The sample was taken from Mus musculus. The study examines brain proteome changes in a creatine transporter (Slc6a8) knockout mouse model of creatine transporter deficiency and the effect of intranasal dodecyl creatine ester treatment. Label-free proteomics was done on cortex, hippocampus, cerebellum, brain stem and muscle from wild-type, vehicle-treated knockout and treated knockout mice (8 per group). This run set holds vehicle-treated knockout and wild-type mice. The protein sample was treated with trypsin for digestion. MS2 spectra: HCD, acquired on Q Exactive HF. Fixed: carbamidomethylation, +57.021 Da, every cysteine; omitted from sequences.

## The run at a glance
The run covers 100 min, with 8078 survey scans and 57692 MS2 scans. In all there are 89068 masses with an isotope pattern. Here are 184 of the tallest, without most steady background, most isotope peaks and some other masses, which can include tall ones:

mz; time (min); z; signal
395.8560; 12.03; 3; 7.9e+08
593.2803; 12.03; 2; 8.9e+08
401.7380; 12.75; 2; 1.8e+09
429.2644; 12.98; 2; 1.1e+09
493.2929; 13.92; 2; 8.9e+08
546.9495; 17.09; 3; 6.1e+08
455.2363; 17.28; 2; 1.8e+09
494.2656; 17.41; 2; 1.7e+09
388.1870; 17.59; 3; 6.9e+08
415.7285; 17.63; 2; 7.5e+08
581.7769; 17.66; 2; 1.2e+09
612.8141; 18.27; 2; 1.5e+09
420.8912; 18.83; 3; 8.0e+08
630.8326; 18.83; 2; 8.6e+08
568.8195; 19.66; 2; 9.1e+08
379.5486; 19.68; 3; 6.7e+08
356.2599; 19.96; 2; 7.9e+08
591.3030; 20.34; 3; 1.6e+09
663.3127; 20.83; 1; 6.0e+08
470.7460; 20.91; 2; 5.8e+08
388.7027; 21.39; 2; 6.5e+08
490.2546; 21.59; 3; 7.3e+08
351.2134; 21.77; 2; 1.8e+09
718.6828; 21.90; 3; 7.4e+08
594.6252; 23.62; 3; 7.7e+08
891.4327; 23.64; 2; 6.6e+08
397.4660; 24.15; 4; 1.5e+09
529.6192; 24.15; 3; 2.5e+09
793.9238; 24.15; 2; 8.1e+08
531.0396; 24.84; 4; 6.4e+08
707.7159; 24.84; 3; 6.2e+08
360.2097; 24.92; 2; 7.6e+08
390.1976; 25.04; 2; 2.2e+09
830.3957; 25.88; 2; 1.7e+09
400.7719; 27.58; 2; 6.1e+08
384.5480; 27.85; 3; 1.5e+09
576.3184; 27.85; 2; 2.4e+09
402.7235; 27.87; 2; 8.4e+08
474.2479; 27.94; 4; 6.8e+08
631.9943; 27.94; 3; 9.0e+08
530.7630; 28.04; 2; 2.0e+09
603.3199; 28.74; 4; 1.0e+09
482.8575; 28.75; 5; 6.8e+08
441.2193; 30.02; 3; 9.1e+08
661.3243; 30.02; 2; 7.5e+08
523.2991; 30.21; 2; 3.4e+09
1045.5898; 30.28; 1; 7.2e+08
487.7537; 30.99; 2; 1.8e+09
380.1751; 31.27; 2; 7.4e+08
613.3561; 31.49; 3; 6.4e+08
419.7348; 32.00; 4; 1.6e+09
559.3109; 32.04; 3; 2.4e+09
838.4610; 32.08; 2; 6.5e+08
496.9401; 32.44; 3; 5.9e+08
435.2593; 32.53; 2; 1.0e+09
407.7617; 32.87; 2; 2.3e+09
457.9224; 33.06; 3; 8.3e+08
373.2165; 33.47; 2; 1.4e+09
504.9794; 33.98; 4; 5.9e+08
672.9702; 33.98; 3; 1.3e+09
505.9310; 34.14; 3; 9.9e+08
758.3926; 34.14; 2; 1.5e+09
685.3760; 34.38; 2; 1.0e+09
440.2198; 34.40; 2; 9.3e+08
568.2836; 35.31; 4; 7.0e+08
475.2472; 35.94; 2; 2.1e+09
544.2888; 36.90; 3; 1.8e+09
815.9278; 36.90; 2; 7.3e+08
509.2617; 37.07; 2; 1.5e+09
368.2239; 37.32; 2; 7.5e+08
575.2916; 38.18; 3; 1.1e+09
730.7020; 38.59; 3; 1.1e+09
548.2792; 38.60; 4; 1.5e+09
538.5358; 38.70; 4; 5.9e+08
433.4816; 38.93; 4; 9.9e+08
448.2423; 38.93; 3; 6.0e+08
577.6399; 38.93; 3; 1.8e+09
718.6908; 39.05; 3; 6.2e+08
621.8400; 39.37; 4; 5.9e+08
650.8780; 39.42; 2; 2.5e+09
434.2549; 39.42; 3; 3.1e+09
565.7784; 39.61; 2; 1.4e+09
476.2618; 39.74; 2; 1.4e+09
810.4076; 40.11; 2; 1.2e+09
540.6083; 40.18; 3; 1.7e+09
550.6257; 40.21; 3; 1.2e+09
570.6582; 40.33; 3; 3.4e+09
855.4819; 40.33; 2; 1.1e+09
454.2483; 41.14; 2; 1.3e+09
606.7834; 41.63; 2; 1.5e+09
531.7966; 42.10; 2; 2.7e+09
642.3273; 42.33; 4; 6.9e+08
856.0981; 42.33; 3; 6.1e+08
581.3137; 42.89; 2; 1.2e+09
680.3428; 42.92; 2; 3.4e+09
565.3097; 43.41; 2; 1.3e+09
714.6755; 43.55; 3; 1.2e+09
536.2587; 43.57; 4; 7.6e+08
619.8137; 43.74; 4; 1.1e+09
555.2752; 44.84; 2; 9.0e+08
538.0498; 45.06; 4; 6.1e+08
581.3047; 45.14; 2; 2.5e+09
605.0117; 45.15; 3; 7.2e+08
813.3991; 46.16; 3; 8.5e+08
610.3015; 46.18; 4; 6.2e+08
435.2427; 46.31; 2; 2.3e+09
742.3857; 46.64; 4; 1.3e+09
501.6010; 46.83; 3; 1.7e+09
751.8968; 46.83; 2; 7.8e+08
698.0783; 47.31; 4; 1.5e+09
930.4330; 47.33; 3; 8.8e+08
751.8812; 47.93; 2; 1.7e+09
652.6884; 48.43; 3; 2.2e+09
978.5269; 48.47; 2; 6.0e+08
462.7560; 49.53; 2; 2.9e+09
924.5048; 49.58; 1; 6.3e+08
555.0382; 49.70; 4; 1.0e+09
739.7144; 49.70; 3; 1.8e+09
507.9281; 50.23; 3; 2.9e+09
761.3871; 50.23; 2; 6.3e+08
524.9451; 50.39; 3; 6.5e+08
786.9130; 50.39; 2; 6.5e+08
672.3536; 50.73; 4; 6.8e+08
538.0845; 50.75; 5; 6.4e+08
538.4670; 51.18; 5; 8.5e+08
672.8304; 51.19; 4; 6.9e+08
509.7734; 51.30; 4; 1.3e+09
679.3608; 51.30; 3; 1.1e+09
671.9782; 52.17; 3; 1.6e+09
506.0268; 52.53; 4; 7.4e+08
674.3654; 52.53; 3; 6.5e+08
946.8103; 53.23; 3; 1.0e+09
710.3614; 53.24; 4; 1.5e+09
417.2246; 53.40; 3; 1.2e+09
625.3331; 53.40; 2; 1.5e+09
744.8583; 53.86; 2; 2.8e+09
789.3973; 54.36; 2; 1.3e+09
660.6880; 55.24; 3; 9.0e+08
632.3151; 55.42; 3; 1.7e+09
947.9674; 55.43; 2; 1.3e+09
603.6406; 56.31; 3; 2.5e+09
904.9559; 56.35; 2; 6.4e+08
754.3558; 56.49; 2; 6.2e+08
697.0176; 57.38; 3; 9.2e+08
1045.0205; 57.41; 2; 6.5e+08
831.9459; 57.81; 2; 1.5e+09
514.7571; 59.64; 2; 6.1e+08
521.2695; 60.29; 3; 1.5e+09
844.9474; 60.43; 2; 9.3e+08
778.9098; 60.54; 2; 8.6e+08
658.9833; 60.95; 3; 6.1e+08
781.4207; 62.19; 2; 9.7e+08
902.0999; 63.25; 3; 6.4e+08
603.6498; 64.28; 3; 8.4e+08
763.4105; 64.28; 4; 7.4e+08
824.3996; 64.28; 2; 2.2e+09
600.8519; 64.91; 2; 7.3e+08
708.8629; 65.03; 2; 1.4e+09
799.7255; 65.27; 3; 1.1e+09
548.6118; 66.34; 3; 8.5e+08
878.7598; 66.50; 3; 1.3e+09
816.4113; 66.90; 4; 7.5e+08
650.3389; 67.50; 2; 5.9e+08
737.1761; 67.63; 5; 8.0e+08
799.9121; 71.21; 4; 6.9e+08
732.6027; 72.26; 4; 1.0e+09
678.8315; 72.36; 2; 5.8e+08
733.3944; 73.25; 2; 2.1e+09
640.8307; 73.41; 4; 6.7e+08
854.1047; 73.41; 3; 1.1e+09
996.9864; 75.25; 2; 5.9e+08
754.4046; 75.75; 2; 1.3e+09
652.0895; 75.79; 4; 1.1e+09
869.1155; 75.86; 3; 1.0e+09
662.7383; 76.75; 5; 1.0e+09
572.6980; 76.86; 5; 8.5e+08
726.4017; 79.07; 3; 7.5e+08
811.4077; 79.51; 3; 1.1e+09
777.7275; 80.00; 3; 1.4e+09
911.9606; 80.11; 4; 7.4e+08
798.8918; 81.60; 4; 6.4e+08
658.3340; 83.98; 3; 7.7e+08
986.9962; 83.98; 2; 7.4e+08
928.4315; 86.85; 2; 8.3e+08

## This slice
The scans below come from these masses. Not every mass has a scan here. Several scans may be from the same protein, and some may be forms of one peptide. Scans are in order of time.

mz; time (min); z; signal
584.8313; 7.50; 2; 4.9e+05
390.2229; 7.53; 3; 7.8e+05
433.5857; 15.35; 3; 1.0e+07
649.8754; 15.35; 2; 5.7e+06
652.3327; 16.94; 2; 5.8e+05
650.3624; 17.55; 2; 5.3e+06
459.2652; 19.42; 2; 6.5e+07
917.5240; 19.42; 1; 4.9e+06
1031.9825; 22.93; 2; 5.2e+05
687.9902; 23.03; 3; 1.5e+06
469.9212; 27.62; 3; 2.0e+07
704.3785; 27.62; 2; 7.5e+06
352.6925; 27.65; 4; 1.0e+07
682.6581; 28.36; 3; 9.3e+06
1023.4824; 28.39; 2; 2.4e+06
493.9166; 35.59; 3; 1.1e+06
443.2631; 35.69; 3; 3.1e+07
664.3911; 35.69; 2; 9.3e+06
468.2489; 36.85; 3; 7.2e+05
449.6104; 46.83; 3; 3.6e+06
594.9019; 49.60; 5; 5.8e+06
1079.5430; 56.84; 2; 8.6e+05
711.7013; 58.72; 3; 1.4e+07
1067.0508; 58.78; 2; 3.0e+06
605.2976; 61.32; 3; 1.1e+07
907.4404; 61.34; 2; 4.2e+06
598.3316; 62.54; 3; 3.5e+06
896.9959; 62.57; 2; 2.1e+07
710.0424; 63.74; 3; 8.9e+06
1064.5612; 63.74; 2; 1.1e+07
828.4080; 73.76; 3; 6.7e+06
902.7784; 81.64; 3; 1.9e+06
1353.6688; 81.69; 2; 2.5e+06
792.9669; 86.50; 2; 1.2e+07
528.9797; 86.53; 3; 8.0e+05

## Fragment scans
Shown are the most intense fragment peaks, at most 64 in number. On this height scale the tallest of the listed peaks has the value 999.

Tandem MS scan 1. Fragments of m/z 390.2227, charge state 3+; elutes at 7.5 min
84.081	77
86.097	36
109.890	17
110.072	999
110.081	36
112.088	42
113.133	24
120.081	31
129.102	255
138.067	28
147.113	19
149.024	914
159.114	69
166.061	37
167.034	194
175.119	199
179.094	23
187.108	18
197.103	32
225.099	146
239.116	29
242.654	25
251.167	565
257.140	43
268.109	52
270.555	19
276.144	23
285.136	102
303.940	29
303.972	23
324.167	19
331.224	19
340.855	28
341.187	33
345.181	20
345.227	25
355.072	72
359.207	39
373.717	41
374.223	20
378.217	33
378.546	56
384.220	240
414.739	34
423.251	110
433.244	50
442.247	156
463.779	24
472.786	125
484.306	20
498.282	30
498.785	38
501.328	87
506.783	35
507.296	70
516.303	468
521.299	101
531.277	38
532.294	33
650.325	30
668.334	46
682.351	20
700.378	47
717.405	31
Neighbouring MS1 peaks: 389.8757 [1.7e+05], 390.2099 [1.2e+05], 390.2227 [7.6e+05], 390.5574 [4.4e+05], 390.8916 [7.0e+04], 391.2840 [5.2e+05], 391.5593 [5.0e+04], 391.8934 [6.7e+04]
Assignment: HSVKTDGLRR, 0.99
From: Titin (Ttn, A2ASS6)
Peak identities: 110.072 -> imm H; 251.167 -> y4^2+; 516.303 -> y9^2+; 384.220 -> precursor-H2O^3+; 175.119 -> y1; 225.099 -> b2; 472.786 -> y8^2+; 423.251 -> y7^2+; 501.328 -> y4; 84.081 -> imm K-NH3; 507.296 -> y9-H2O^2+; 159.114 -> int SV-CO; 700.378 -> y6-NH3; 668.334 -> b6; 112.088 -> imm R-NH3; 359.207 -> y6^2+; 86.097 -> imm L/I; 414.739 -> y7-NH3^2+; 197.103 -> a2; 717.405 -> y6; 650.325 -> b6-H2O; 242.654 -> y4-NH3^2+; 463.779 -> y8-H2O^2+; 484.306 -> y4-NH3; 324.167 -> b3; 331.224 -> y2; 187.108 -> int SV

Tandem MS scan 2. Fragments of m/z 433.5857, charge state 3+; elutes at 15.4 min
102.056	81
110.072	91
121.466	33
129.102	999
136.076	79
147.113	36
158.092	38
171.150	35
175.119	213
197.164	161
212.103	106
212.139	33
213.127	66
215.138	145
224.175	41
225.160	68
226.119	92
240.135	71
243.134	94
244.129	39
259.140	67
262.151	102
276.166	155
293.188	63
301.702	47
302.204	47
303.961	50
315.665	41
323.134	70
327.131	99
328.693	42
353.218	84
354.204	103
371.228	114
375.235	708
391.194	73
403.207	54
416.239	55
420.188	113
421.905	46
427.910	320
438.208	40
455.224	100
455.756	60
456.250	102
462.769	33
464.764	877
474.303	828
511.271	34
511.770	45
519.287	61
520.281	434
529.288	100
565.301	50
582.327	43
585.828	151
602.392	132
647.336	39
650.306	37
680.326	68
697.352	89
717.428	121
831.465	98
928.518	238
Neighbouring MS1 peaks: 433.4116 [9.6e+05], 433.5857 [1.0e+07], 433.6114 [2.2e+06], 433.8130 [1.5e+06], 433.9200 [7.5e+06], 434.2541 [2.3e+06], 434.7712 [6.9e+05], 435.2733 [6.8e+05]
Assignment: KLEPNDKVVTR, 0.99
From: Titin (Ttn, A2ASS6)
Peak identities: 464.764 -> y8^2+; 474.303 -> y4; 375.235 -> y3; 520.281 -> y9-H2O^2+; 427.910 -> precursor-NH3^3+; 928.518 -> y8; 175.119 -> y1; 276.166 -> y2; 585.828 -> y10^2+; 215.138 -> int LE-CO; 602.392 -> y5; 717.428 -> y6; 371.228 -> b3; 212.103 -> int PN; 354.204 -> b3-NH3; 456.250 -> y8-NH3^2+; 529.288 -> y9^2+; 455.224 -> int PNDK; 327.131 -> int PND; 831.465 -> y7; 243.134 -> int LE; 697.352 -> b6; 353.218 -> b3-H2O; 102.056 -> imm E; 225.160 -> b2-NH3; 680.326 -> b6-NH3; 259.140 -> y2-NH3; 293.188 -> y5-NH3^2+; 455.756 -> y8-H2O^2+; 416.239 -> y7^2+; 565.301 -> b5-NH3; 301.702 -> y5^2+; 582.327 -> b5; 224.175 -> b2-H2O; 244.129 -> int DK; 158.092 -> y1-NH3; 462.769 -> b8^2+

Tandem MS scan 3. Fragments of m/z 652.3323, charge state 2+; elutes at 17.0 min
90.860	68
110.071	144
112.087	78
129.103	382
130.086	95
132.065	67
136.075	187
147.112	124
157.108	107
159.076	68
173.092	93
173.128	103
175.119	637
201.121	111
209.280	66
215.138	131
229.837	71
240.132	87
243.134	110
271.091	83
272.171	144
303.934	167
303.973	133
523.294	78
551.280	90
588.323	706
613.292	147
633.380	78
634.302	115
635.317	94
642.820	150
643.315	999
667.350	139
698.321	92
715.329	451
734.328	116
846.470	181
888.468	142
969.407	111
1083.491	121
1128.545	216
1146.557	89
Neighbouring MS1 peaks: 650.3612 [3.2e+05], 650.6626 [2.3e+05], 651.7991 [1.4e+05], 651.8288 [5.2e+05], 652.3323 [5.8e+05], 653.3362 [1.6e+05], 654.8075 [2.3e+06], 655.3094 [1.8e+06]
Assignment: REEGKDNWIR isolated at M+1, 0.60
From: Titin (Ttn, A2ASS6), if the peptide is right
Peak identities: 643.315 -> precursor-NH3^2+; 588.323 -> y4; 175.119 -> y1; 715.329 -> b6; 1128.545 -> b9; 642.820 -> precursor-H2O^2+; 888.468 -> y7; 157.108 -> y1-H2O; 698.321 -> b6-NH3; 1146.557 -> y9; 112.087 -> imm R-NH3

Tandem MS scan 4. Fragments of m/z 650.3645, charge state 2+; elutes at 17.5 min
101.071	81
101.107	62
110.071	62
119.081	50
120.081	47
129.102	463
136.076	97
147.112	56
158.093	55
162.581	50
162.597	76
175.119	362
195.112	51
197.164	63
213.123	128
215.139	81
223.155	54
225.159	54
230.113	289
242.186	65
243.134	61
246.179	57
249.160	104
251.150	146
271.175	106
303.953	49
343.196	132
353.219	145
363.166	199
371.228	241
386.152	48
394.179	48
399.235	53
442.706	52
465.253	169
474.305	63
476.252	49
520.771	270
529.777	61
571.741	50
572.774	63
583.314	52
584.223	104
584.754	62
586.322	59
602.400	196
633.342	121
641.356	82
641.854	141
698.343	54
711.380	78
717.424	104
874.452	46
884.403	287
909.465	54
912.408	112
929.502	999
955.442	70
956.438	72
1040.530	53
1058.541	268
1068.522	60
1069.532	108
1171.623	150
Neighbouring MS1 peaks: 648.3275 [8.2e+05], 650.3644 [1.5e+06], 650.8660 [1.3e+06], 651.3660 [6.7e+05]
Relative to scan 2, the neutral mass is about 0.98 Da heavier. The peaks in common include that scan's b3, y1, y4, y5 and y6. Moved by the same mass, divided by the ion's charge: that scan's b5 to 583.314, b6 to 698.343, y8 to 929.502, y8^2+ to 465.253, y9^2+ to 529.777.
Assignment: KLEPN(+0.98)DKVVTR, 0.98
From: Titin (Ttn, A2ASS6)
Peak identities: 929.502 -> y8; 175.119 -> y1; 520.771 -> y9-H2O^2+; 1058.541 -> y9; 371.228 -> b3; 602.400 -> y5; 465.253 -> y8^2+; 1171.623 -> y10; 353.219 -> b3-H2O; 641.854 -> precursor-NH3^2+; 343.196 -> int DKV; 717.424 -> y6; 641.356 -> precursor-H2O^2+; 215.139 -> int LE-CO; 242.186 -> b2; 474.305 -> y4; 101.107 -> a1; 529.777 -> y9^2+; 243.134 -> int LE; 586.322 -> y10^2+; 158.093 -> y1-NH3; 225.159 -> b2-NH3; 698.343 -> b6; 1040.530 -> y9-H2O; 583.314 -> b5

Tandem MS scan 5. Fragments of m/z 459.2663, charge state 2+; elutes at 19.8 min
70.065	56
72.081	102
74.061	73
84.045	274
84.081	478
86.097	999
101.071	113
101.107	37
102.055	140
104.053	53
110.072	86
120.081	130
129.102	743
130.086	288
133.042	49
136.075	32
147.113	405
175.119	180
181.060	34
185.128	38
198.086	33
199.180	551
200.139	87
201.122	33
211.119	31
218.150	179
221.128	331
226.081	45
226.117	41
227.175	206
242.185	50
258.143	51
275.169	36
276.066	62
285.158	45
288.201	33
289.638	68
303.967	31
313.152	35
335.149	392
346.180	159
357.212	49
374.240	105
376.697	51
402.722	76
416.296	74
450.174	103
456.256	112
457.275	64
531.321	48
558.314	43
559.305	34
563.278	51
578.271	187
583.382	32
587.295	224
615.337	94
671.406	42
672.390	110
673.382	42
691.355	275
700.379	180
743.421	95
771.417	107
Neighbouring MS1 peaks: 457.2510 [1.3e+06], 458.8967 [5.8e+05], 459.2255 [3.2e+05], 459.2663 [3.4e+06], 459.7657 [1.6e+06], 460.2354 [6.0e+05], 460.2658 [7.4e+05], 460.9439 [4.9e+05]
Assignment: LIIKDCR, 0.99
From: Titin (Ttn, A2ASS6)
Peak identities: 86.097 -> imm L/I; 199.180 -> a2; 84.081 -> imm K-NH3; 335.149 -> y2; 691.355 -> y5; 227.175 -> b2; 578.271 -> y4; 175.119 -> y1; 346.180 -> y5^2+; 450.174 -> y3; 402.722 -> y6^2+; 289.638 -> y4^2+; 133.042 -> imm C(cam); 357.212 -> int IKD; 101.107 -> imm K; 583.382 -> b5
Further peaks fit a co-eluting peptide: ARVEMLAK (2+, m/z 459.27): 147.113 -> y1; 218.150 -> y2; 456.256 -> b4; 587.295 -> b5; 700.379 -> b6; 771.417 -> b7

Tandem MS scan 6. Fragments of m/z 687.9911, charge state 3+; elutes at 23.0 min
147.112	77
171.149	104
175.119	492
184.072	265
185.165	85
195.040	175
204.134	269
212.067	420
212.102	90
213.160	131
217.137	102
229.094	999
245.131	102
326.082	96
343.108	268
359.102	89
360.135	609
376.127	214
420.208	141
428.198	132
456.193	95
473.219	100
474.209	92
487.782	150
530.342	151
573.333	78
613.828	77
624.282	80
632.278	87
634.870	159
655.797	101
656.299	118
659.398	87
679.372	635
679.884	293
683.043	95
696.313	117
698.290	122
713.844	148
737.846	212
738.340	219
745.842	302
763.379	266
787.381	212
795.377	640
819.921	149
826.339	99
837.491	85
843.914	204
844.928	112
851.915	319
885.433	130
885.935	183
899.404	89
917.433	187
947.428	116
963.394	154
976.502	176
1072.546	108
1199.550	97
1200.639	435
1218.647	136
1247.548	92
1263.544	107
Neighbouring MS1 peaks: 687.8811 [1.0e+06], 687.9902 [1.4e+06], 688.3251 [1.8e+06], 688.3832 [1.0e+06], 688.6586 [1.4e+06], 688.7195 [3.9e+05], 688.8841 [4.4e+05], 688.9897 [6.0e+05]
Assignment: NNMIVVQGDKHQMM(+15.99)SEGK, 0.60; else NNMIVVQGDKHQM(+15.99)MSEGK, 0.35
The fragments leave the site open.
From: Titin (Ttn, A2ASS6)
Peak identities, assuming the first: 229.094 -> b2; 795.377 -> y14^2+; 360.135 -> b3; 212.067 -> b2-NH3; 851.915 -> y15^2+; 745.842 -> y13^2+; 204.134 -> y2; 343.108 -> b3-NH3; 763.379 -> y14-CH4SO^2+; 917.433 -> y16^2+; 885.935 -> y16-CH4SO^2+ iso1; 963.394 -> y8; 819.921 -> y15-CH4SO^2+; 713.844 -> y13-CH4SO^2+; 420.208 -> y4; 213.160 -> int IV; 885.433 -> y16-CH4SO^2+; 698.290 -> y6; 696.313 -> y12^2+; 1263.544 -> y11; 217.137 -> int MI-CO; 245.131 -> int MI; 473.219 -> b4; 826.339 -> y7; 1199.550 -> y11-CH4SO; 456.193 -> b4-NH3; 899.404 -> y8-CH4SO; 632.278 -> y11^2+; 185.165 -> int IV-CO; 147.112 -> y1
Further peaks fit a co-eluting peptide: RMSLVEEGAVKR (2+, m/z 687.88): 175.119 -> y1; 530.342 -> y5; 1072.546 -> b10; 1200.639 -> b11; 1218.647 -> y11

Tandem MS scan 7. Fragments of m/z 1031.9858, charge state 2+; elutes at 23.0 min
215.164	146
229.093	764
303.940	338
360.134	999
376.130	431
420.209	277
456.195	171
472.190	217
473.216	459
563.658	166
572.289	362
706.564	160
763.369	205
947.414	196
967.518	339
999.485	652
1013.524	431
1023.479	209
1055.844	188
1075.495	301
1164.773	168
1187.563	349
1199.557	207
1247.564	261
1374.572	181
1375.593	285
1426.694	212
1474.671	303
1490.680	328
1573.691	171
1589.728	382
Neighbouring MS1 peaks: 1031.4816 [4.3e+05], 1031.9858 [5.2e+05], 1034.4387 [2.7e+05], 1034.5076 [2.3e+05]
Assignment: NNMIVVQGDKHQM(+15.99)MSEGK isolated at M+1, 0.45; else NNMIVVQGDKHQMM(+15.99)SEGK isolated at M+1, 0.40
The fragments leave the site open.
From: Titin (Ttn, A2ASS6)
Peak identities, assuming the first: 360.134 -> b3; 229.093 -> b2; 999.485 -> precursor-CH4SO^2+; 473.216 -> b4; 1589.728 -> y14; 572.289 -> b5; 1490.680 -> y13; 420.209 -> y4; 1374.572 -> y12-NH3; 456.195 -> b4-NH3

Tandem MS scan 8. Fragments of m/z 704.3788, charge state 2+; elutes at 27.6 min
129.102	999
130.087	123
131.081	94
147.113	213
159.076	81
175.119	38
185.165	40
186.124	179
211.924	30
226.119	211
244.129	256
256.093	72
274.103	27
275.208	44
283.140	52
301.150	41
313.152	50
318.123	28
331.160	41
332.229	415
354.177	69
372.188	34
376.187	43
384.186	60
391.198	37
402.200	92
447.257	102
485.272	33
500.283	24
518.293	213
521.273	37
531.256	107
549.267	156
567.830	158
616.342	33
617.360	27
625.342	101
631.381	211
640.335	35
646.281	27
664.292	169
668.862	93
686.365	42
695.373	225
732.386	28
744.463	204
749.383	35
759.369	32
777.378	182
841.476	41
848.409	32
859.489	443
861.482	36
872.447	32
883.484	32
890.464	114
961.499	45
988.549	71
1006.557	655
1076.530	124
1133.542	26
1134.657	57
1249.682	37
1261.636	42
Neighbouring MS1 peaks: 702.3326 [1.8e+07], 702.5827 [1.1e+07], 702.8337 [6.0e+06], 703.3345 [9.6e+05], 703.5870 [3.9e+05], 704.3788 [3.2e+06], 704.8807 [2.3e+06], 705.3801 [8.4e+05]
Assignment: ASDKFDIIADGKK, 0.99
From: Titin (Ttn, A2ASS6)
Peak identities: 129.102 -> y1-H2O; 1006.557 -> y9; 859.489 -> y8; 332.229 -> y3; 244.129 -> int DK; 695.373 -> precursor-H2O^2+; 518.293 -> y5; 147.113 -> y1; 631.381 -> y6; 744.463 -> y7; 777.378 -> b7; 186.124 -> int GK; 664.292 -> b6; 567.830 -> y10^2+; 549.267 -> b5; 1076.530 -> b10; 130.087 -> y1-NH3; 890.464 -> b8; 531.256 -> b5-H2O; 447.257 -> y4; 625.342 -> y11^2+; 131.081 -> a2; 668.862 -> y12^2+; 402.200 -> b4; 159.076 -> b2; 256.093 -> b3-H2O; 988.549 -> y9-H2O; 384.186 -> b4-H2O; 1134.657 -> y10; 313.152 -> int SDK-H2O; 961.499 -> b9; 275.208 -> y2; 376.187 -> int FDI; 1261.636 -> b12; 301.150 -> int DGK; 331.160 -> int SDK; 841.476 -> y8-H2O; 1249.682 -> y11; 391.198 -> int DKF; 521.273 -> a5; 749.383 -> a7; 372.188 -> int ADGK; 616.342 -> y11-H2O^2+; 872.447 -> b8-H2O; 759.369 -> b7-H2O; 274.103 -> b3; 646.281 -> b6-H2O; 1133.542 -> b11; 500.283 -> y5-H2O

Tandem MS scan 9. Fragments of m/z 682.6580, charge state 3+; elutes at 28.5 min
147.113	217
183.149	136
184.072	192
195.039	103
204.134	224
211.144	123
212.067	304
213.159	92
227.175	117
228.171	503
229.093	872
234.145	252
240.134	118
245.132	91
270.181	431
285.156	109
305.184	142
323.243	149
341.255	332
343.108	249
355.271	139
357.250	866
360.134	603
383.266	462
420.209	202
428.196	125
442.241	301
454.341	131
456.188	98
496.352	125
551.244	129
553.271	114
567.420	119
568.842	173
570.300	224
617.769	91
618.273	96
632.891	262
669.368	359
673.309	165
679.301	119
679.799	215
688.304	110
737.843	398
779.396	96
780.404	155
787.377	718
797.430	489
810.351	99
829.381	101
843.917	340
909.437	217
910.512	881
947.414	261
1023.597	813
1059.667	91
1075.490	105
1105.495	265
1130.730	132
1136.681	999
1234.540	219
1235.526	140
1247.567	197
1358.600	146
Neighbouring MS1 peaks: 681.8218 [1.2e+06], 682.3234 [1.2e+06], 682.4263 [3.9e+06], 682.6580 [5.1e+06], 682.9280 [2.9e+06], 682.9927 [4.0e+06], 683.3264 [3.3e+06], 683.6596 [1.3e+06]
Assignment: NNMIVVQGDKHQMMSEGK, 0.99
From: Titin (Ttn, A2ASS6)
Peak identities: 229.093 -> b2; 787.377 -> y14^2+; 360.134 -> b3; 737.843 -> y13^2+; 843.917 -> y15^2+; 212.067 -> b2-NH3; 947.414 -> y8; 343.108 -> b3-NH3; 204.134 -> y2; 147.113 -> y1; 909.437 -> y16^2+; 679.799 -> y12-NH3^2+; 420.209 -> y4; 1247.567 -> y11; 1358.600 -> y12-NH3; 551.244 -> y5; 679.301 -> y12-H2O^2+; 688.304 -> y12^2+; 285.156 -> int VQG; 1075.490 -> y9; 810.351 -> y7; 456.188 -> b4-NH3

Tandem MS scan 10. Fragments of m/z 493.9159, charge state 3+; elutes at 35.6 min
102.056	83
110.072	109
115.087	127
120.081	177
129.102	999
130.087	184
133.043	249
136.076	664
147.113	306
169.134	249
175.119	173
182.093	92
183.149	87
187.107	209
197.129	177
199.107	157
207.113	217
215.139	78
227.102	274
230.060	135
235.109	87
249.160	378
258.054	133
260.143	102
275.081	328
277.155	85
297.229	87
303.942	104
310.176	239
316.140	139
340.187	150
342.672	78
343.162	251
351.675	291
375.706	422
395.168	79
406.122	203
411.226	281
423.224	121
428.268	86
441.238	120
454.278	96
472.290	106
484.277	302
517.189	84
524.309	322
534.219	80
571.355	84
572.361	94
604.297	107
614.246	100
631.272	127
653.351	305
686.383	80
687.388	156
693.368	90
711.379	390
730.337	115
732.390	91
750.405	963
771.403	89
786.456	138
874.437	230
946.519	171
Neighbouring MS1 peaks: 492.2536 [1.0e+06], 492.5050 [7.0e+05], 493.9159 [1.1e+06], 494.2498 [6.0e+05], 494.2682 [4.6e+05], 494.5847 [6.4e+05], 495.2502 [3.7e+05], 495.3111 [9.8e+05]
Assignment: CNMKPVPELTYK, 0.99
From: Titin (Ttn, A2ASS6)
Peak identities: 129.102 -> y1-H2O; 750.405 -> y6; 136.076 -> imm Y; 375.706 -> y6^2+; 275.081 -> b2; 524.309 -> y4; 147.113 -> y1; 653.351 -> y5; 411.226 -> y3; 227.102 -> int PE; 133.043 -> a1; 169.134 -> int PV-CO; 310.176 -> y2; 406.122 -> b3; 130.087 -> y1-NH3; 197.129 -> int PV; 946.519 -> y8; 199.107 -> int PE-CO; 340.187 -> int PEL; 316.140 -> b5^2+; 258.054 -> b2-NH3; 631.272 -> b5; 423.224 -> int PVPE; 441.238 -> int PELT; 730.337 -> b6; 604.297 -> int PELTY; 260.143 -> int MK; 614.246 -> b5-NH3; 732.390 -> y6-H2O; 517.189 -> b4-NH3; 102.056 -> imm E; 534.219 -> b4; 215.139 -> int LT

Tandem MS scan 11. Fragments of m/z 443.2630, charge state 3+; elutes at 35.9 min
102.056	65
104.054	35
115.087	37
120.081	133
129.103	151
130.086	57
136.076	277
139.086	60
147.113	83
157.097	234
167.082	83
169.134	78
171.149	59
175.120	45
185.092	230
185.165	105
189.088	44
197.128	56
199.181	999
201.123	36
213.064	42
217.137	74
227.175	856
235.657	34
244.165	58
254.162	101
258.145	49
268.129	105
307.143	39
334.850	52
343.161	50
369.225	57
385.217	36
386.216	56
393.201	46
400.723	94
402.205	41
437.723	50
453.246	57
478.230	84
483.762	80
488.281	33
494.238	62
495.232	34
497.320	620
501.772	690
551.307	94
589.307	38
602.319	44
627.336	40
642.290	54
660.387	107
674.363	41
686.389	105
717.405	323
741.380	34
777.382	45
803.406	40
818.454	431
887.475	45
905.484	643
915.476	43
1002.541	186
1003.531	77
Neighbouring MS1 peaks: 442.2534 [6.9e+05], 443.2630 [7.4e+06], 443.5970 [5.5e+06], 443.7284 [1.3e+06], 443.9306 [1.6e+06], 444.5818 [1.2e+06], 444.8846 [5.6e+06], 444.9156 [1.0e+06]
Assignment: ILVPSTGYPRPK, 0.99
From: Titin (Ttn, A2ASS6)
Peak identities: 199.181 -> a2; 227.175 -> b2; 501.772 -> y9^2+; 905.484 -> y8; 497.320 -> y4; 818.454 -> y7; 717.405 -> y6; 136.076 -> imm Y; 157.097 -> int PS-CO; 185.092 -> int PS; 1002.541 -> y9; 129.103 -> y1-H2O; 660.387 -> y5; 254.162 -> int PR; 551.307 -> y10^2+; 400.723 -> y7-H2O^2+; 147.113 -> y1; 167.082 -> int PS-H2O; 169.134 -> int VP-CO; 244.165 -> y2; 130.086 -> y1-NH3; 453.246 -> y8^2+; 197.128 -> int VP; 334.850 -> y9^3+; 343.161 -> int PSTG; 887.475 -> y8-H2O; 189.088 -> int ST

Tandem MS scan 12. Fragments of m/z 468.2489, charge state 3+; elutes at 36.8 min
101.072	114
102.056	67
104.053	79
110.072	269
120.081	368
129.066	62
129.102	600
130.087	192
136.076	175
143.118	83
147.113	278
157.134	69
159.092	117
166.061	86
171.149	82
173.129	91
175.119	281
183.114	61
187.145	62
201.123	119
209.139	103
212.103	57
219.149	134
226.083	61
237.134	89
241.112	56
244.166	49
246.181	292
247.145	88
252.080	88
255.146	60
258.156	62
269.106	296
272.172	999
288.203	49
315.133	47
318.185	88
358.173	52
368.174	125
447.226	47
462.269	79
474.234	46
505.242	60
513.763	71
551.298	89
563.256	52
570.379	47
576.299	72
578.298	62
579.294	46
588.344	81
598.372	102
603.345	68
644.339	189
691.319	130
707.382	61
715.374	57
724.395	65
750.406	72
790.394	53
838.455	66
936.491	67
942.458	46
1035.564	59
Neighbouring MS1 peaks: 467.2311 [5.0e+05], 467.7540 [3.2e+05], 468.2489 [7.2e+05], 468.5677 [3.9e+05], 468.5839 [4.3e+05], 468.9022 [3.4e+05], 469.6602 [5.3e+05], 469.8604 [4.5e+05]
Assignment: MHVVWFKNDVK, 0.99
From: Titin (Ttn, A2ASS6)
Peak identities: 129.102 -> y1-H2O; 120.081 -> imm F; 269.106 -> b2; 246.181 -> y2; 147.113 -> y1; 110.072 -> imm H; 130.087 -> y1-NH3; 368.174 -> b3; 159.092 -> imm W; 104.053 -> imm M; 750.406 -> y6; 603.345 -> y5; 936.491 -> y7; 505.242 -> int FKND; 1035.564 -> y8; 241.112 -> a2; 358.173 -> int KND

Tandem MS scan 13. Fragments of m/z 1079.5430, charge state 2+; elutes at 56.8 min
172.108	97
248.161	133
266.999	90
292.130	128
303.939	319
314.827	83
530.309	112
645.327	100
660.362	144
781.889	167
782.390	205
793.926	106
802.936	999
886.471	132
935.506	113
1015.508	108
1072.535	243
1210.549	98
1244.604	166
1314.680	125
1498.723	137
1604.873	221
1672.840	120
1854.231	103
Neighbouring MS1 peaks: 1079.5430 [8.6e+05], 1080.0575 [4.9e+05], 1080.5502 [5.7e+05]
Assignment: YQFDPPGPPTRLEPSDITK, 0.60
From: Titin (Ttn, A2ASS6), if the peptide is right
Peak identities: 802.936 -> y15^2+; 1604.873 -> y15; 660.362 -> y6; 1498.723 -> b13; 248.161 -> y2; 292.130 -> b2; 793.926 -> y15-H2O^2+

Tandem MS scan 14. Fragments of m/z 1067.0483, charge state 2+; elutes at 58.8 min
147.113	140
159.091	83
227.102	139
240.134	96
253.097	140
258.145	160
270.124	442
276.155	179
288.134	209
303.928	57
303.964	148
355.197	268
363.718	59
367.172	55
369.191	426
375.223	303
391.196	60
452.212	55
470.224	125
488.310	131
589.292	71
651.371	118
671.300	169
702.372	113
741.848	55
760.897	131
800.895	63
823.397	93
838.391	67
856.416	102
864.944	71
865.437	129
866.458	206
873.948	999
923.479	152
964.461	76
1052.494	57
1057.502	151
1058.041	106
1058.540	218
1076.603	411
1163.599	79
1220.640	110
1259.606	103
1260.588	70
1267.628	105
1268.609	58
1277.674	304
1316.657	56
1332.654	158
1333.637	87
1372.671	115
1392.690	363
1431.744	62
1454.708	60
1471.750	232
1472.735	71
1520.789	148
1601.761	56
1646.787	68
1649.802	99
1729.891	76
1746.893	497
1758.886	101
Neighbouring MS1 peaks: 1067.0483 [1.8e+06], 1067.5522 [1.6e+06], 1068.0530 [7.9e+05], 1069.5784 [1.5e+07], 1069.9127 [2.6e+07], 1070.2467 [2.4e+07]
Assignment: WTVPEKDGGSPITNYIVEK, 0.99
From: Titin (Ttn, A2ASS6)
Peak identities: 873.948 -> y16^2+; 1746.893 -> y16; 270.124 -> b2-H2O; 369.191 -> b3-H2O; 1076.603 -> y9; 1392.690 -> y13; 1277.674 -> y12; 375.223 -> y3; 355.197 -> int PEK; 1058.540 -> precursor-NH3^2+; 288.134 -> b2; 866.458 -> y7; 276.155 -> y2; 258.145 -> y2-H2O; 923.479 -> y17^2+; 1057.502 -> b10; 1520.789 -> y14; 147.113 -> y1; 227.102 -> int PE; 760.897 -> y14^2+; 488.310 -> y4; 865.437 -> y16-NH3^2+; 470.224 -> int PEKD; 651.371 -> y5; 1220.640 -> y11; 1058.041 -> precursor-H2O^2+; 1267.628 -> b12; 856.416 -> b7; 1758.886 -> b16; 823.397 -> b15^2+; 159.091 -> imm W; 864.944 -> y16-H2O^2+; 391.196 -> int NYI

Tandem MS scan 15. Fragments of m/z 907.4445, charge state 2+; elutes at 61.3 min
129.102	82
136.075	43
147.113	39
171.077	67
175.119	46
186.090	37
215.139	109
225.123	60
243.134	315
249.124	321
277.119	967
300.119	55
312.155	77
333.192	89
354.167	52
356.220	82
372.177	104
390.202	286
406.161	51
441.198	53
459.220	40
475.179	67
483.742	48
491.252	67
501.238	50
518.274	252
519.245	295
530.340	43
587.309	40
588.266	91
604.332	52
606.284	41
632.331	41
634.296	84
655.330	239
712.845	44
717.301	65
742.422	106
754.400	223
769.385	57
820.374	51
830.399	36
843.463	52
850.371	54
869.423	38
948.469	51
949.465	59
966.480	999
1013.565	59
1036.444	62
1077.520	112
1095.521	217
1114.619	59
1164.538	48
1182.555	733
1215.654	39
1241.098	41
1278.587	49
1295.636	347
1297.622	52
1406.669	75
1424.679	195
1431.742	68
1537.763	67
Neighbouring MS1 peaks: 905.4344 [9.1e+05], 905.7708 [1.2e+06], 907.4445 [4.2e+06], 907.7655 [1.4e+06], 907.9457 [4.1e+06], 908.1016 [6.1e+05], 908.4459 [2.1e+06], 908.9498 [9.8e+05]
Assignment: FEIELSEPDVHGQWK, 0.99
From: Titin (Ttn, A2ASS6)
Peak identities: 966.480 -> y8; 277.119 -> b2; 1182.555 -> y10; 1295.636 -> y11; 249.124 -> a2; 243.134 -> int EI; 519.245 -> b4; 390.202 -> b3; 518.274 -> y4; 655.330 -> y5; 754.400 -> y6; 1095.521 -> y9; 1424.679 -> y12; 1077.520 -> y9-H2O; 215.139 -> int EI-CO; 372.177 -> int EIE; 333.192 -> y2; 634.296 -> int PDVHGQ; 129.102 -> y1-H2O; 356.220 -> int IEL; 312.155 -> int PDV; 1406.669 -> y12-H2O; 1537.763 -> y13; 491.252 -> a4; 225.123 -> int EI-H2O; 949.465 -> y8-H2O iso1; 769.385 -> y13^2+; 441.198 -> int EPDV; 354.167 -> int EIE-H2O; 604.332 -> a5; 948.469 -> y8-H2O; 501.238 -> b4-H2O; 483.742 -> y8^2+; 1164.538 -> y10-H2O; 712.845 -> y12^2+; 632.331 -> b5; 147.113 -> y1; 869.423 -> y7; 830.399 -> b7-H2O

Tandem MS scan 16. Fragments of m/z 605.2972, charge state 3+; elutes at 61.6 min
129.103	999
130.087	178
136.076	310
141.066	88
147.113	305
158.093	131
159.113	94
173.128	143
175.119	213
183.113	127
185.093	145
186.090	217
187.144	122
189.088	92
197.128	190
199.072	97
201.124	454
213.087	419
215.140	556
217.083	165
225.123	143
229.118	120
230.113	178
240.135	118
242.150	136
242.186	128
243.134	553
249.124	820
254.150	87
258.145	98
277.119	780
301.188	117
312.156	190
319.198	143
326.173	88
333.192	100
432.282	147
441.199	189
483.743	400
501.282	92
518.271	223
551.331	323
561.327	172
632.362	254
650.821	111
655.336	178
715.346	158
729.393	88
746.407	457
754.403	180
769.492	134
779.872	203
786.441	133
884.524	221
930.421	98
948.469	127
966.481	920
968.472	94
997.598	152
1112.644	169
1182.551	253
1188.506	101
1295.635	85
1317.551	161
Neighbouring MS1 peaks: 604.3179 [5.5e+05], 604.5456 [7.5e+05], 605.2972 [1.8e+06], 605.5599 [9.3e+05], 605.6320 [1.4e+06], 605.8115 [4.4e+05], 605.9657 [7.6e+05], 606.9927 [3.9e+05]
The same neutral mass as scan 15, at another charge and at about the same time. Recurring here: scan 15's y2, y4, y5, y6, y8, y8^2+, y10 and y11.
Assignment: FEIELSEPDVHGQWK, 0.99
From: Titin (Ttn, A2ASS6)
Peak identities: 129.103 -> y1-H2O; 966.481 -> y8; 249.124 -> a2; 277.119 -> b2; 483.743 -> y8^2+; 147.113 -> y1; 1182.551 -> y10; 518.271 -> y4; 312.156 -> int PDV; 441.199 -> int EPDV; 754.403 -> y6; 130.087 -> y1-NH3; 655.336 -> y5; 948.469 -> y8-H2O; 333.192 -> y2; 1295.635 -> y11

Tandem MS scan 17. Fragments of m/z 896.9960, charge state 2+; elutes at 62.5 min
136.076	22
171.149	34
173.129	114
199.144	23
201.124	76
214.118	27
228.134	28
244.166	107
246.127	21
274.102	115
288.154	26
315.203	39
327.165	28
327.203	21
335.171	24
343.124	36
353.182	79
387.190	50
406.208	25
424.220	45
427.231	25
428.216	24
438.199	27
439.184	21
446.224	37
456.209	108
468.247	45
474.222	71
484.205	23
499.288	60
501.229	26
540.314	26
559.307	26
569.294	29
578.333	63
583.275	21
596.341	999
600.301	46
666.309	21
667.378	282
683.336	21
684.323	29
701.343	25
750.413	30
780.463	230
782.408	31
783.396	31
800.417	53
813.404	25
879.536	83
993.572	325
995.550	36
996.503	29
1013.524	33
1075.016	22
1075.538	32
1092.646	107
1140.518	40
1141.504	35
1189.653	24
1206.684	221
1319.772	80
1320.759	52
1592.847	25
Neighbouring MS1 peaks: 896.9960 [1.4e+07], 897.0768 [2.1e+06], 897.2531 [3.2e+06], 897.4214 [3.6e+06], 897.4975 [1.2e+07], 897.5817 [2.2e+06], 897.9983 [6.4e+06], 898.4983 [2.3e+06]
Assignment: SISGEINVNVIAPPSAPK, 0.99
From: Titin (Ttn, A2ASS6)
Peak identities: 596.341 -> y6; 993.572 -> y10; 667.378 -> y7; 780.463 -> y8; 1206.684 -> y12; 274.102 -> int SGE; 173.129 -> a2; 456.209 -> b5-H2O; 244.166 -> y2; 1092.646 -> y11; 879.536 -> y9; 1319.772 -> y13; 353.182 -> int APPS; 201.124 -> b2; 474.222 -> b5; 578.333 -> y6-H2O; 499.288 -> y5; 800.417 -> b8; 387.190 -> int ISGE; 315.203 -> y3; 446.224 -> a5; 1013.524 -> b10; 783.396 -> b8-NH3; 782.408 -> b8-H2O; 684.323 -> b7-NH3; 569.294 -> b6-H2O; 996.503 -> b10-NH3; 228.134 -> int IN; 327.165 -> b4-H2O; 214.118 -> int NV; 288.154 -> b3; 427.231 -> int NVNV; 701.343 -> b7; 1189.653 -> y12-NH3; 683.336 -> b7-H2O; 327.203 -> int INV

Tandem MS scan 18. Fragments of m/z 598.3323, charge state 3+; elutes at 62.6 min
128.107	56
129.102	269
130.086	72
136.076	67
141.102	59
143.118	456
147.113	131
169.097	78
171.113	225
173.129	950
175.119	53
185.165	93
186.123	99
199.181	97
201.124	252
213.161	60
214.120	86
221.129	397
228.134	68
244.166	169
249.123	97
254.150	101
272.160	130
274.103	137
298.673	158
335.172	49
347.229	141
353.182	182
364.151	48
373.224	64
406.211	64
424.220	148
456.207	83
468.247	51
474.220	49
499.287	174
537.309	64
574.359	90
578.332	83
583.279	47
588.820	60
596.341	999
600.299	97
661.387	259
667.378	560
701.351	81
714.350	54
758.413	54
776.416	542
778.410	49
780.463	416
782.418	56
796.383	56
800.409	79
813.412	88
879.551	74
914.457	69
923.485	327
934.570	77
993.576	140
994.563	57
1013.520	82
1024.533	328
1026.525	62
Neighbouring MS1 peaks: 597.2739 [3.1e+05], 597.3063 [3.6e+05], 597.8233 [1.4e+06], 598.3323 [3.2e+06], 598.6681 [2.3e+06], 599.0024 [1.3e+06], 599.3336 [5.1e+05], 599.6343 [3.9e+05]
Same neutral mass as scan 17, in a different charge state and at about the same time. Recurring here: that scan's b8, b10, y2, y5, y6, y7, y8 and y10.
Assignment: SISGEINVNVIAPPSAPK, 0.99
From: Titin (Ttn, A2ASS6)
Peak identities: 596.341 -> y6; 173.129 -> a2; 667.378 -> y7; 780.463 -> y8; 129.102 -> y1-H2O; 201.124 -> b2; 353.182 -> int APPS; 499.287 -> y5; 244.166 -> y2; 298.673 -> y6^2+; 993.576 -> y10; 274.103 -> int SGE; 147.113 -> y1; 186.123 -> int NV-CO; 185.165 -> int VI-CO; 214.120 -> int NV; 456.207 -> b5-H2O; 578.332 -> y6-H2O; 1013.520 -> b10; 701.351 -> b7; 800.409 -> b8; 169.097 -> int AP; 130.086 -> y1-NH3; 914.457 -> b9; 228.134 -> int IN; 213.161 -> int VI; 141.102 -> int AP-CO; 474.220 -> b5

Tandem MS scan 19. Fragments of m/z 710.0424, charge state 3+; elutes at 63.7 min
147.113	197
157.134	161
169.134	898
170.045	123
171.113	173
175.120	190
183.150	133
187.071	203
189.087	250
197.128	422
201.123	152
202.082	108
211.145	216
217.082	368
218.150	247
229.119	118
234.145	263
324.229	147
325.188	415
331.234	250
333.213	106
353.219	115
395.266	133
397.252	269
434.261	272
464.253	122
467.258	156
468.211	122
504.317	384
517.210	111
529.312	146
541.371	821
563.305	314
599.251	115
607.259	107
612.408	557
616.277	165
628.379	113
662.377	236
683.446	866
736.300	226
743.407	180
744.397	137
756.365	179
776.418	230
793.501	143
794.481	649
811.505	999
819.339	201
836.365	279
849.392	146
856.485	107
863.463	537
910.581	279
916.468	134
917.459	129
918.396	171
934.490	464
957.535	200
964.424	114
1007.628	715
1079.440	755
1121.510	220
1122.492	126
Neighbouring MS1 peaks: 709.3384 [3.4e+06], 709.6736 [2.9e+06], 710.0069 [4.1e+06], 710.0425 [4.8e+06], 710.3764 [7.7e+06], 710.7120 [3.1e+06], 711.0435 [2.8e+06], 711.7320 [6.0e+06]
Assignment: VAAENMYGVGEPVQAAPIIAK, 0.99
From: Titin (Ttn, A2ASS6)
Peak identities: 811.505 -> y8; 169.134 -> int PV-CO; 683.446 -> y7; 541.371 -> y5; 1007.628 -> y10; 794.481 -> y8-NH3; 612.408 -> y6; 197.128 -> int PV; 325.188 -> int PVQ; 504.317 -> y10^2+; 836.365 -> b8; 910.581 -> y9; 331.234 -> y3; 218.150 -> y2; 211.145 -> int PI; 187.071 -> int GE; 819.339 -> b8-NH3; 147.113 -> y1; 171.113 -> b2; 918.396 -> b9-NH3; 616.277 -> b6; 467.258 -> int PVQAA; 201.123 -> y2-NH3; 324.229 -> int PII; 183.150 -> int PI-CO; 395.266 -> int APII; 468.211 -> b5-NH3; 599.251 -> b6-NH3; 353.219 -> int AAPI
Further peaks fit a co-eluting peptide: SEMKMEIDDLASNVETVSK (3+, m/z 709.34): 217.082 -> b2; 234.145 -> y2; 333.213 -> y3; 434.261 -> y4; 563.305 -> y5; 607.259 -> b5; 662.377 -> y6; 736.300 -> b6; 776.418 -> y7; 934.490 -> y9; 1079.440 -> b9

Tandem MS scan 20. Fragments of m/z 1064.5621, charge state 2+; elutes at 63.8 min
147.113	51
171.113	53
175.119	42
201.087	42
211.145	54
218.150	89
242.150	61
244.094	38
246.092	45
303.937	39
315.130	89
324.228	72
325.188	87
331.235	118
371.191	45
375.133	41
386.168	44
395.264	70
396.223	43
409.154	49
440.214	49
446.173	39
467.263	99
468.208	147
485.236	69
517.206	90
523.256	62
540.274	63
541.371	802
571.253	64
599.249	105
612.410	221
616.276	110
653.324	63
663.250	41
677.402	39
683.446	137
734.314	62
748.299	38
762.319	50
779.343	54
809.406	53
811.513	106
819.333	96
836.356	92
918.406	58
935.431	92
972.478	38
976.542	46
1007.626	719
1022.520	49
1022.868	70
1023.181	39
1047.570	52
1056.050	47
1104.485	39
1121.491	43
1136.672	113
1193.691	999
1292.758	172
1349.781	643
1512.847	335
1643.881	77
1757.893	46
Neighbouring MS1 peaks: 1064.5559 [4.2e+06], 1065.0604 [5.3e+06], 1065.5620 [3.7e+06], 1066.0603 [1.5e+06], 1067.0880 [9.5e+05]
The same neutral mass as scan 19, at another charge and at about the same time. The peaks in common include scan 19's b8, y1, y2, y3, y5, y6, y7 and y10.
Assignment: VAAENMYGVGEPVQAAPIIAK, 0.99
From: Titin (Ttn, A2ASS6)
Peak identities: 1193.691 -> y12; 541.371 -> y5; 1007.626 -> y10; 1349.781 -> y14; 1512.847 -> y15; 612.410 -> y6; 1292.758 -> y13; 468.208 -> b5-NH3; 683.446 -> y7; 331.235 -> y3; 1136.672 -> y11; 616.276 -> b6; 599.249 -> b6-NH3; 467.263 -> int PVQAA; 819.333 -> b8-NH3; 836.356 -> b8; 935.431 -> b9; 218.150 -> y2; 315.130 -> int AEN; 325.188 -> int PVQ; 1643.881 -> y16; 324.228 -> int PII; 395.264 -> int APII; 485.236 -> b5; 242.150 -> b3; 918.406 -> b9-NH3; 779.343 -> b7; 211.145 -> int PI; 171.113 -> b2; 147.113 -> y1; 762.319 -> b7-NH3; 409.154 -> int NMY; 1056.050 -> precursor-NH3^2+; 246.092 -> int NM; 371.191 -> b4; 386.168 -> int AAEN; 1121.491 -> b11; 396.223 -> int PVQA; 201.087 -> int AE; 375.133 -> int ENM; 446.173 -> int AENM; 244.094 -> int EN

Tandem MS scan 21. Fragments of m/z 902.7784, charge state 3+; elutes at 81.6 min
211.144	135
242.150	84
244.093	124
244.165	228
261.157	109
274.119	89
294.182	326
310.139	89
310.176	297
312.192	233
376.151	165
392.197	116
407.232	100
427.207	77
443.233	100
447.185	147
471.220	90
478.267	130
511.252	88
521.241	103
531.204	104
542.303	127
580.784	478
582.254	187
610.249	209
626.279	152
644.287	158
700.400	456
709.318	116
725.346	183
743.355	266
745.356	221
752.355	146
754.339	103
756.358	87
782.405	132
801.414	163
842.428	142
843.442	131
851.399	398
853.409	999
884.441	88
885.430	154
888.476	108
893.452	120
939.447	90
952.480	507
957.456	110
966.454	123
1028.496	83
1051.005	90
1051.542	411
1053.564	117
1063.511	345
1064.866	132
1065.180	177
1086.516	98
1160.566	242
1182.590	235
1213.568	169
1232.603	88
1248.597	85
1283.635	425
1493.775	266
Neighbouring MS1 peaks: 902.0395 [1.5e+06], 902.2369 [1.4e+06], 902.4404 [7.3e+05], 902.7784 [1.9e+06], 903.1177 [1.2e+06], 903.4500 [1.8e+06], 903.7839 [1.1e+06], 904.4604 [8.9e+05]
Assignment: TADQDLVVDAGQPLTMVVPYDAYPK, 0.90
From: Titin (Ttn, A2ASS6)
Peak identities: 853.409 -> y7; 952.480 -> y8; 1283.635 -> y11; 1051.542 -> y9; 294.182 -> int PLT-H2O; 743.355 -> b7; 1493.775 -> y13; 1182.590 -> y10; 312.192 -> int PLT; 244.165 -> y2; 610.249 -> int PYDAY; 725.346 -> b7-H2O; 1213.568 -> b12; 376.151 -> int PYD; 644.287 -> b6; 626.279 -> b6-H2O; 447.185 -> int PYDA; 842.428 -> b8; 211.144 -> int PL; 478.267 -> y4; 542.303 -> int PLTMV; 244.093 -> int DQ; 957.456 -> b9; 531.204 -> b5; 407.232 -> y3; 443.233 -> int PLTM; 939.447 -> b9-H2O; 756.358 -> y6; 1028.496 -> b10; 427.207 -> y7^2+

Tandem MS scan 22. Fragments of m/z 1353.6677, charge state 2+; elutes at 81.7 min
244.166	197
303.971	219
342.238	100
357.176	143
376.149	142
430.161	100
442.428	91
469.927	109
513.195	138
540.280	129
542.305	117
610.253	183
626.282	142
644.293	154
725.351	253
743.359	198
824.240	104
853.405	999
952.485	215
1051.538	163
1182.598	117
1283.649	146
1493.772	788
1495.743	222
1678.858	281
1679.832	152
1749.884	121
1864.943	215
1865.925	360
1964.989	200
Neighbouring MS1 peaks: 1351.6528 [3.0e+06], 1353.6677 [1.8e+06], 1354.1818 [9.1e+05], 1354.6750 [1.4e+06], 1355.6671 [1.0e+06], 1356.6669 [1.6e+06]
Same neutral mass as scan 21, in a different charge state and at about the same time. Shared peaks include scan 21's b7, y2, y7, y8, y9, y10, y11 and y13.
Assignment: TADQDLVVDAGQPLTMVVPYDAYPK, 0.99
From: Titin (Ttn, A2ASS6)
Peak identities: 853.405 -> y7; 1493.772 -> y13; 1678.858 -> y15; 725.351 -> b7-H2O; 952.485 -> y8; 1864.943 -> y17; 743.359 -> b7; 244.166 -> y2; 610.253 -> int PYDAY; 1051.538 -> y9; 644.293 -> b6; 1283.649 -> y11; 357.176 -> int QDL; 626.282 -> b6-H2O; 376.149 -> int PYD; 513.195 -> b5-H2O; 1749.884 -> y16; 1182.598 -> y10; 542.305 -> int PLTMV; 430.161 -> int ADQD

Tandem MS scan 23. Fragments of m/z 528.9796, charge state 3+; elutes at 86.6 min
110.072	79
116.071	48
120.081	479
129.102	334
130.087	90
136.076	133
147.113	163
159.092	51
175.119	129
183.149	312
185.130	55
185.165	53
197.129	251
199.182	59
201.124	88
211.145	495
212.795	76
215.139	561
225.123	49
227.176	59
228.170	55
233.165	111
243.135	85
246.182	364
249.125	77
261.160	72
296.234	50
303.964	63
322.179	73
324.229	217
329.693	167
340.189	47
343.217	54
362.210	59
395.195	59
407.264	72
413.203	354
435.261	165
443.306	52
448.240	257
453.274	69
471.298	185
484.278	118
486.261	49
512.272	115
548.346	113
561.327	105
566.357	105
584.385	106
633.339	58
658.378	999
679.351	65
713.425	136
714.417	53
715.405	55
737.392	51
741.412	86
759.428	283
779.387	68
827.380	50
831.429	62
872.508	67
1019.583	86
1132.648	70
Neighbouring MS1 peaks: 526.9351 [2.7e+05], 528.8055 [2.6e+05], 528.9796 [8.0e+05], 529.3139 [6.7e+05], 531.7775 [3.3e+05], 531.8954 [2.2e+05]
Assignment: ELPLIFITPLSDVK, 0.99
From: Titin (Ttn, A2ASS6)
Peak identities: 658.378 -> y6; 215.139 -> a2; 211.145 -> int LP; 120.081 -> imm F; 246.182 -> y2; 413.203 -> int PLSD; 129.102 -> y1-H2O; 183.149 -> int LP-CO; 759.428 -> y7; 448.240 -> y4; 324.229 -> int LPL; 471.298 -> int PLIF; 329.693 -> y6^2+; 435.261 -> b4-H2O; 147.113 -> y1; 713.425 -> b6; 512.272 -> int PLSDV; 548.346 -> b5-H2O; 233.165 -> int IF-CO; 584.385 -> int PLIFI; 566.357 -> b5; 561.327 -> y5; 130.087 -> y1-NH3; 201.124 -> int LS; 741.412 -> y7-H2O; 1019.583 -> y9; 243.135 -> b2; 322.179 -> b3-H2O; 261.160 -> int IF; 453.274 -> b4; 872.508 -> y8; 362.210 -> int FIT; 227.176 -> int LI; 199.182 -> int LI-CO; 228.170 -> y2-H2O; 225.123 -> b2-H2O; 340.189 -> b3

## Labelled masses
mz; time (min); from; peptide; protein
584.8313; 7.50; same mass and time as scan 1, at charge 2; HSVKTDGLRR; Ttn
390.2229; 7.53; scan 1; HSVKTDGLRR; Ttn
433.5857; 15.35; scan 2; KLEPNDKVVTR; Ttn
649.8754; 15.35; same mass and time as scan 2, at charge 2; KLEPNDKVVTR; Ttn
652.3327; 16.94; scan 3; REEGKDNWIR isolated at M+1 (uncertain); Ttn, if the peptide is right
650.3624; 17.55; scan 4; KLEPN(+0.98)DKVVTR; Ttn
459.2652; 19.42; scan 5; LIIKDCR; Ttn
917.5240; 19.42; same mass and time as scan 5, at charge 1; LIIKDCR; Ttn
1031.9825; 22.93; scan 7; NNMIVVQGDKHQM(+15.99)MSEGK isolated at M+1 (site uncertain); Ttn
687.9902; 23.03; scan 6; NNMIVVQGDKHQMM(+15.99)SEGK (site uncertain); Ttn
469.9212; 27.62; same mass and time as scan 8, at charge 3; ASDKFDIIADGKK; Ttn
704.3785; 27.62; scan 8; ASDKFDIIADGKK; Ttn
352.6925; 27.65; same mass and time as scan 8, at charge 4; ASDKFDIIADGKK; Ttn
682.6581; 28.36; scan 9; NNMIVVQGDKHQMMSEGK; Ttn
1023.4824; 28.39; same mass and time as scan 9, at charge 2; NNMIVVQGDKHQMMSEGK; Ttn
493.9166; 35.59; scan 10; CNMKPVPELTYK; Ttn
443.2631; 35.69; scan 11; ILVPSTGYPRPK; Ttn
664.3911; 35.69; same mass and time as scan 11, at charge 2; ILVPSTGYPRPK; Ttn
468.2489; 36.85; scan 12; MHVVWFKNDVK; Ttn
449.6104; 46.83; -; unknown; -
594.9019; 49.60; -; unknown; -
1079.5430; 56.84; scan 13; YQFDPPGPPTRLEPSDITK (uncertain); Ttn, if the peptide is right
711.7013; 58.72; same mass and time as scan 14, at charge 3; WTVPEKDGGSPITNYIVEK; Ttn
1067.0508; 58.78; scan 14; WTVPEKDGGSPITNYIVEK; Ttn
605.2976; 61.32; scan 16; FEIELSEPDVHGQWK; Ttn
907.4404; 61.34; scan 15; FEIELSEPDVHGQWK; Ttn
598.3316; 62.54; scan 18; SISGEINVNVIAPPSAPK; Ttn
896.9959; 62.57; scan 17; SISGEINVNVIAPPSAPK; Ttn
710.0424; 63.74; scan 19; VAAENMYGVGEPVQAAPIIAK; Ttn
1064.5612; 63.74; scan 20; VAAENMYGVGEPVQAAPIIAK; Ttn
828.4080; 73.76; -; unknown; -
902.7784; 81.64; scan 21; TADQDLVVDAGQPLTMVVPYDAYPK; Ttn
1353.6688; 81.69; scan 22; TADQDLVVDAGQPLTMVVPYDAYPK; Ttn
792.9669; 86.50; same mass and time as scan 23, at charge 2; ELPLIFITPLSDVK; Ttn
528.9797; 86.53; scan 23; ELPLIFITPLSDVK; Ttn

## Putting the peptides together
- Scans 1, 2, 4, 5, 6, 7, 8, 9, 10, 11, 12, 14, 15, 16, 17, 18, 19, 20, 21, 22 and 23: 14 peptides of Titin (Ttn, A2ASS6). These scans cover residues 13315-13327, 13391-13401, 13496-13505, 13559-13573, 13626-13639, 14023-14033, 14668-14674, 14736-14753, 14793-14817, 15130-15141, 15203-15214, 15264-15281, 15646-15666 and 15893-15911 of its 35213 residues. Scans 3 and 13 may belong here too.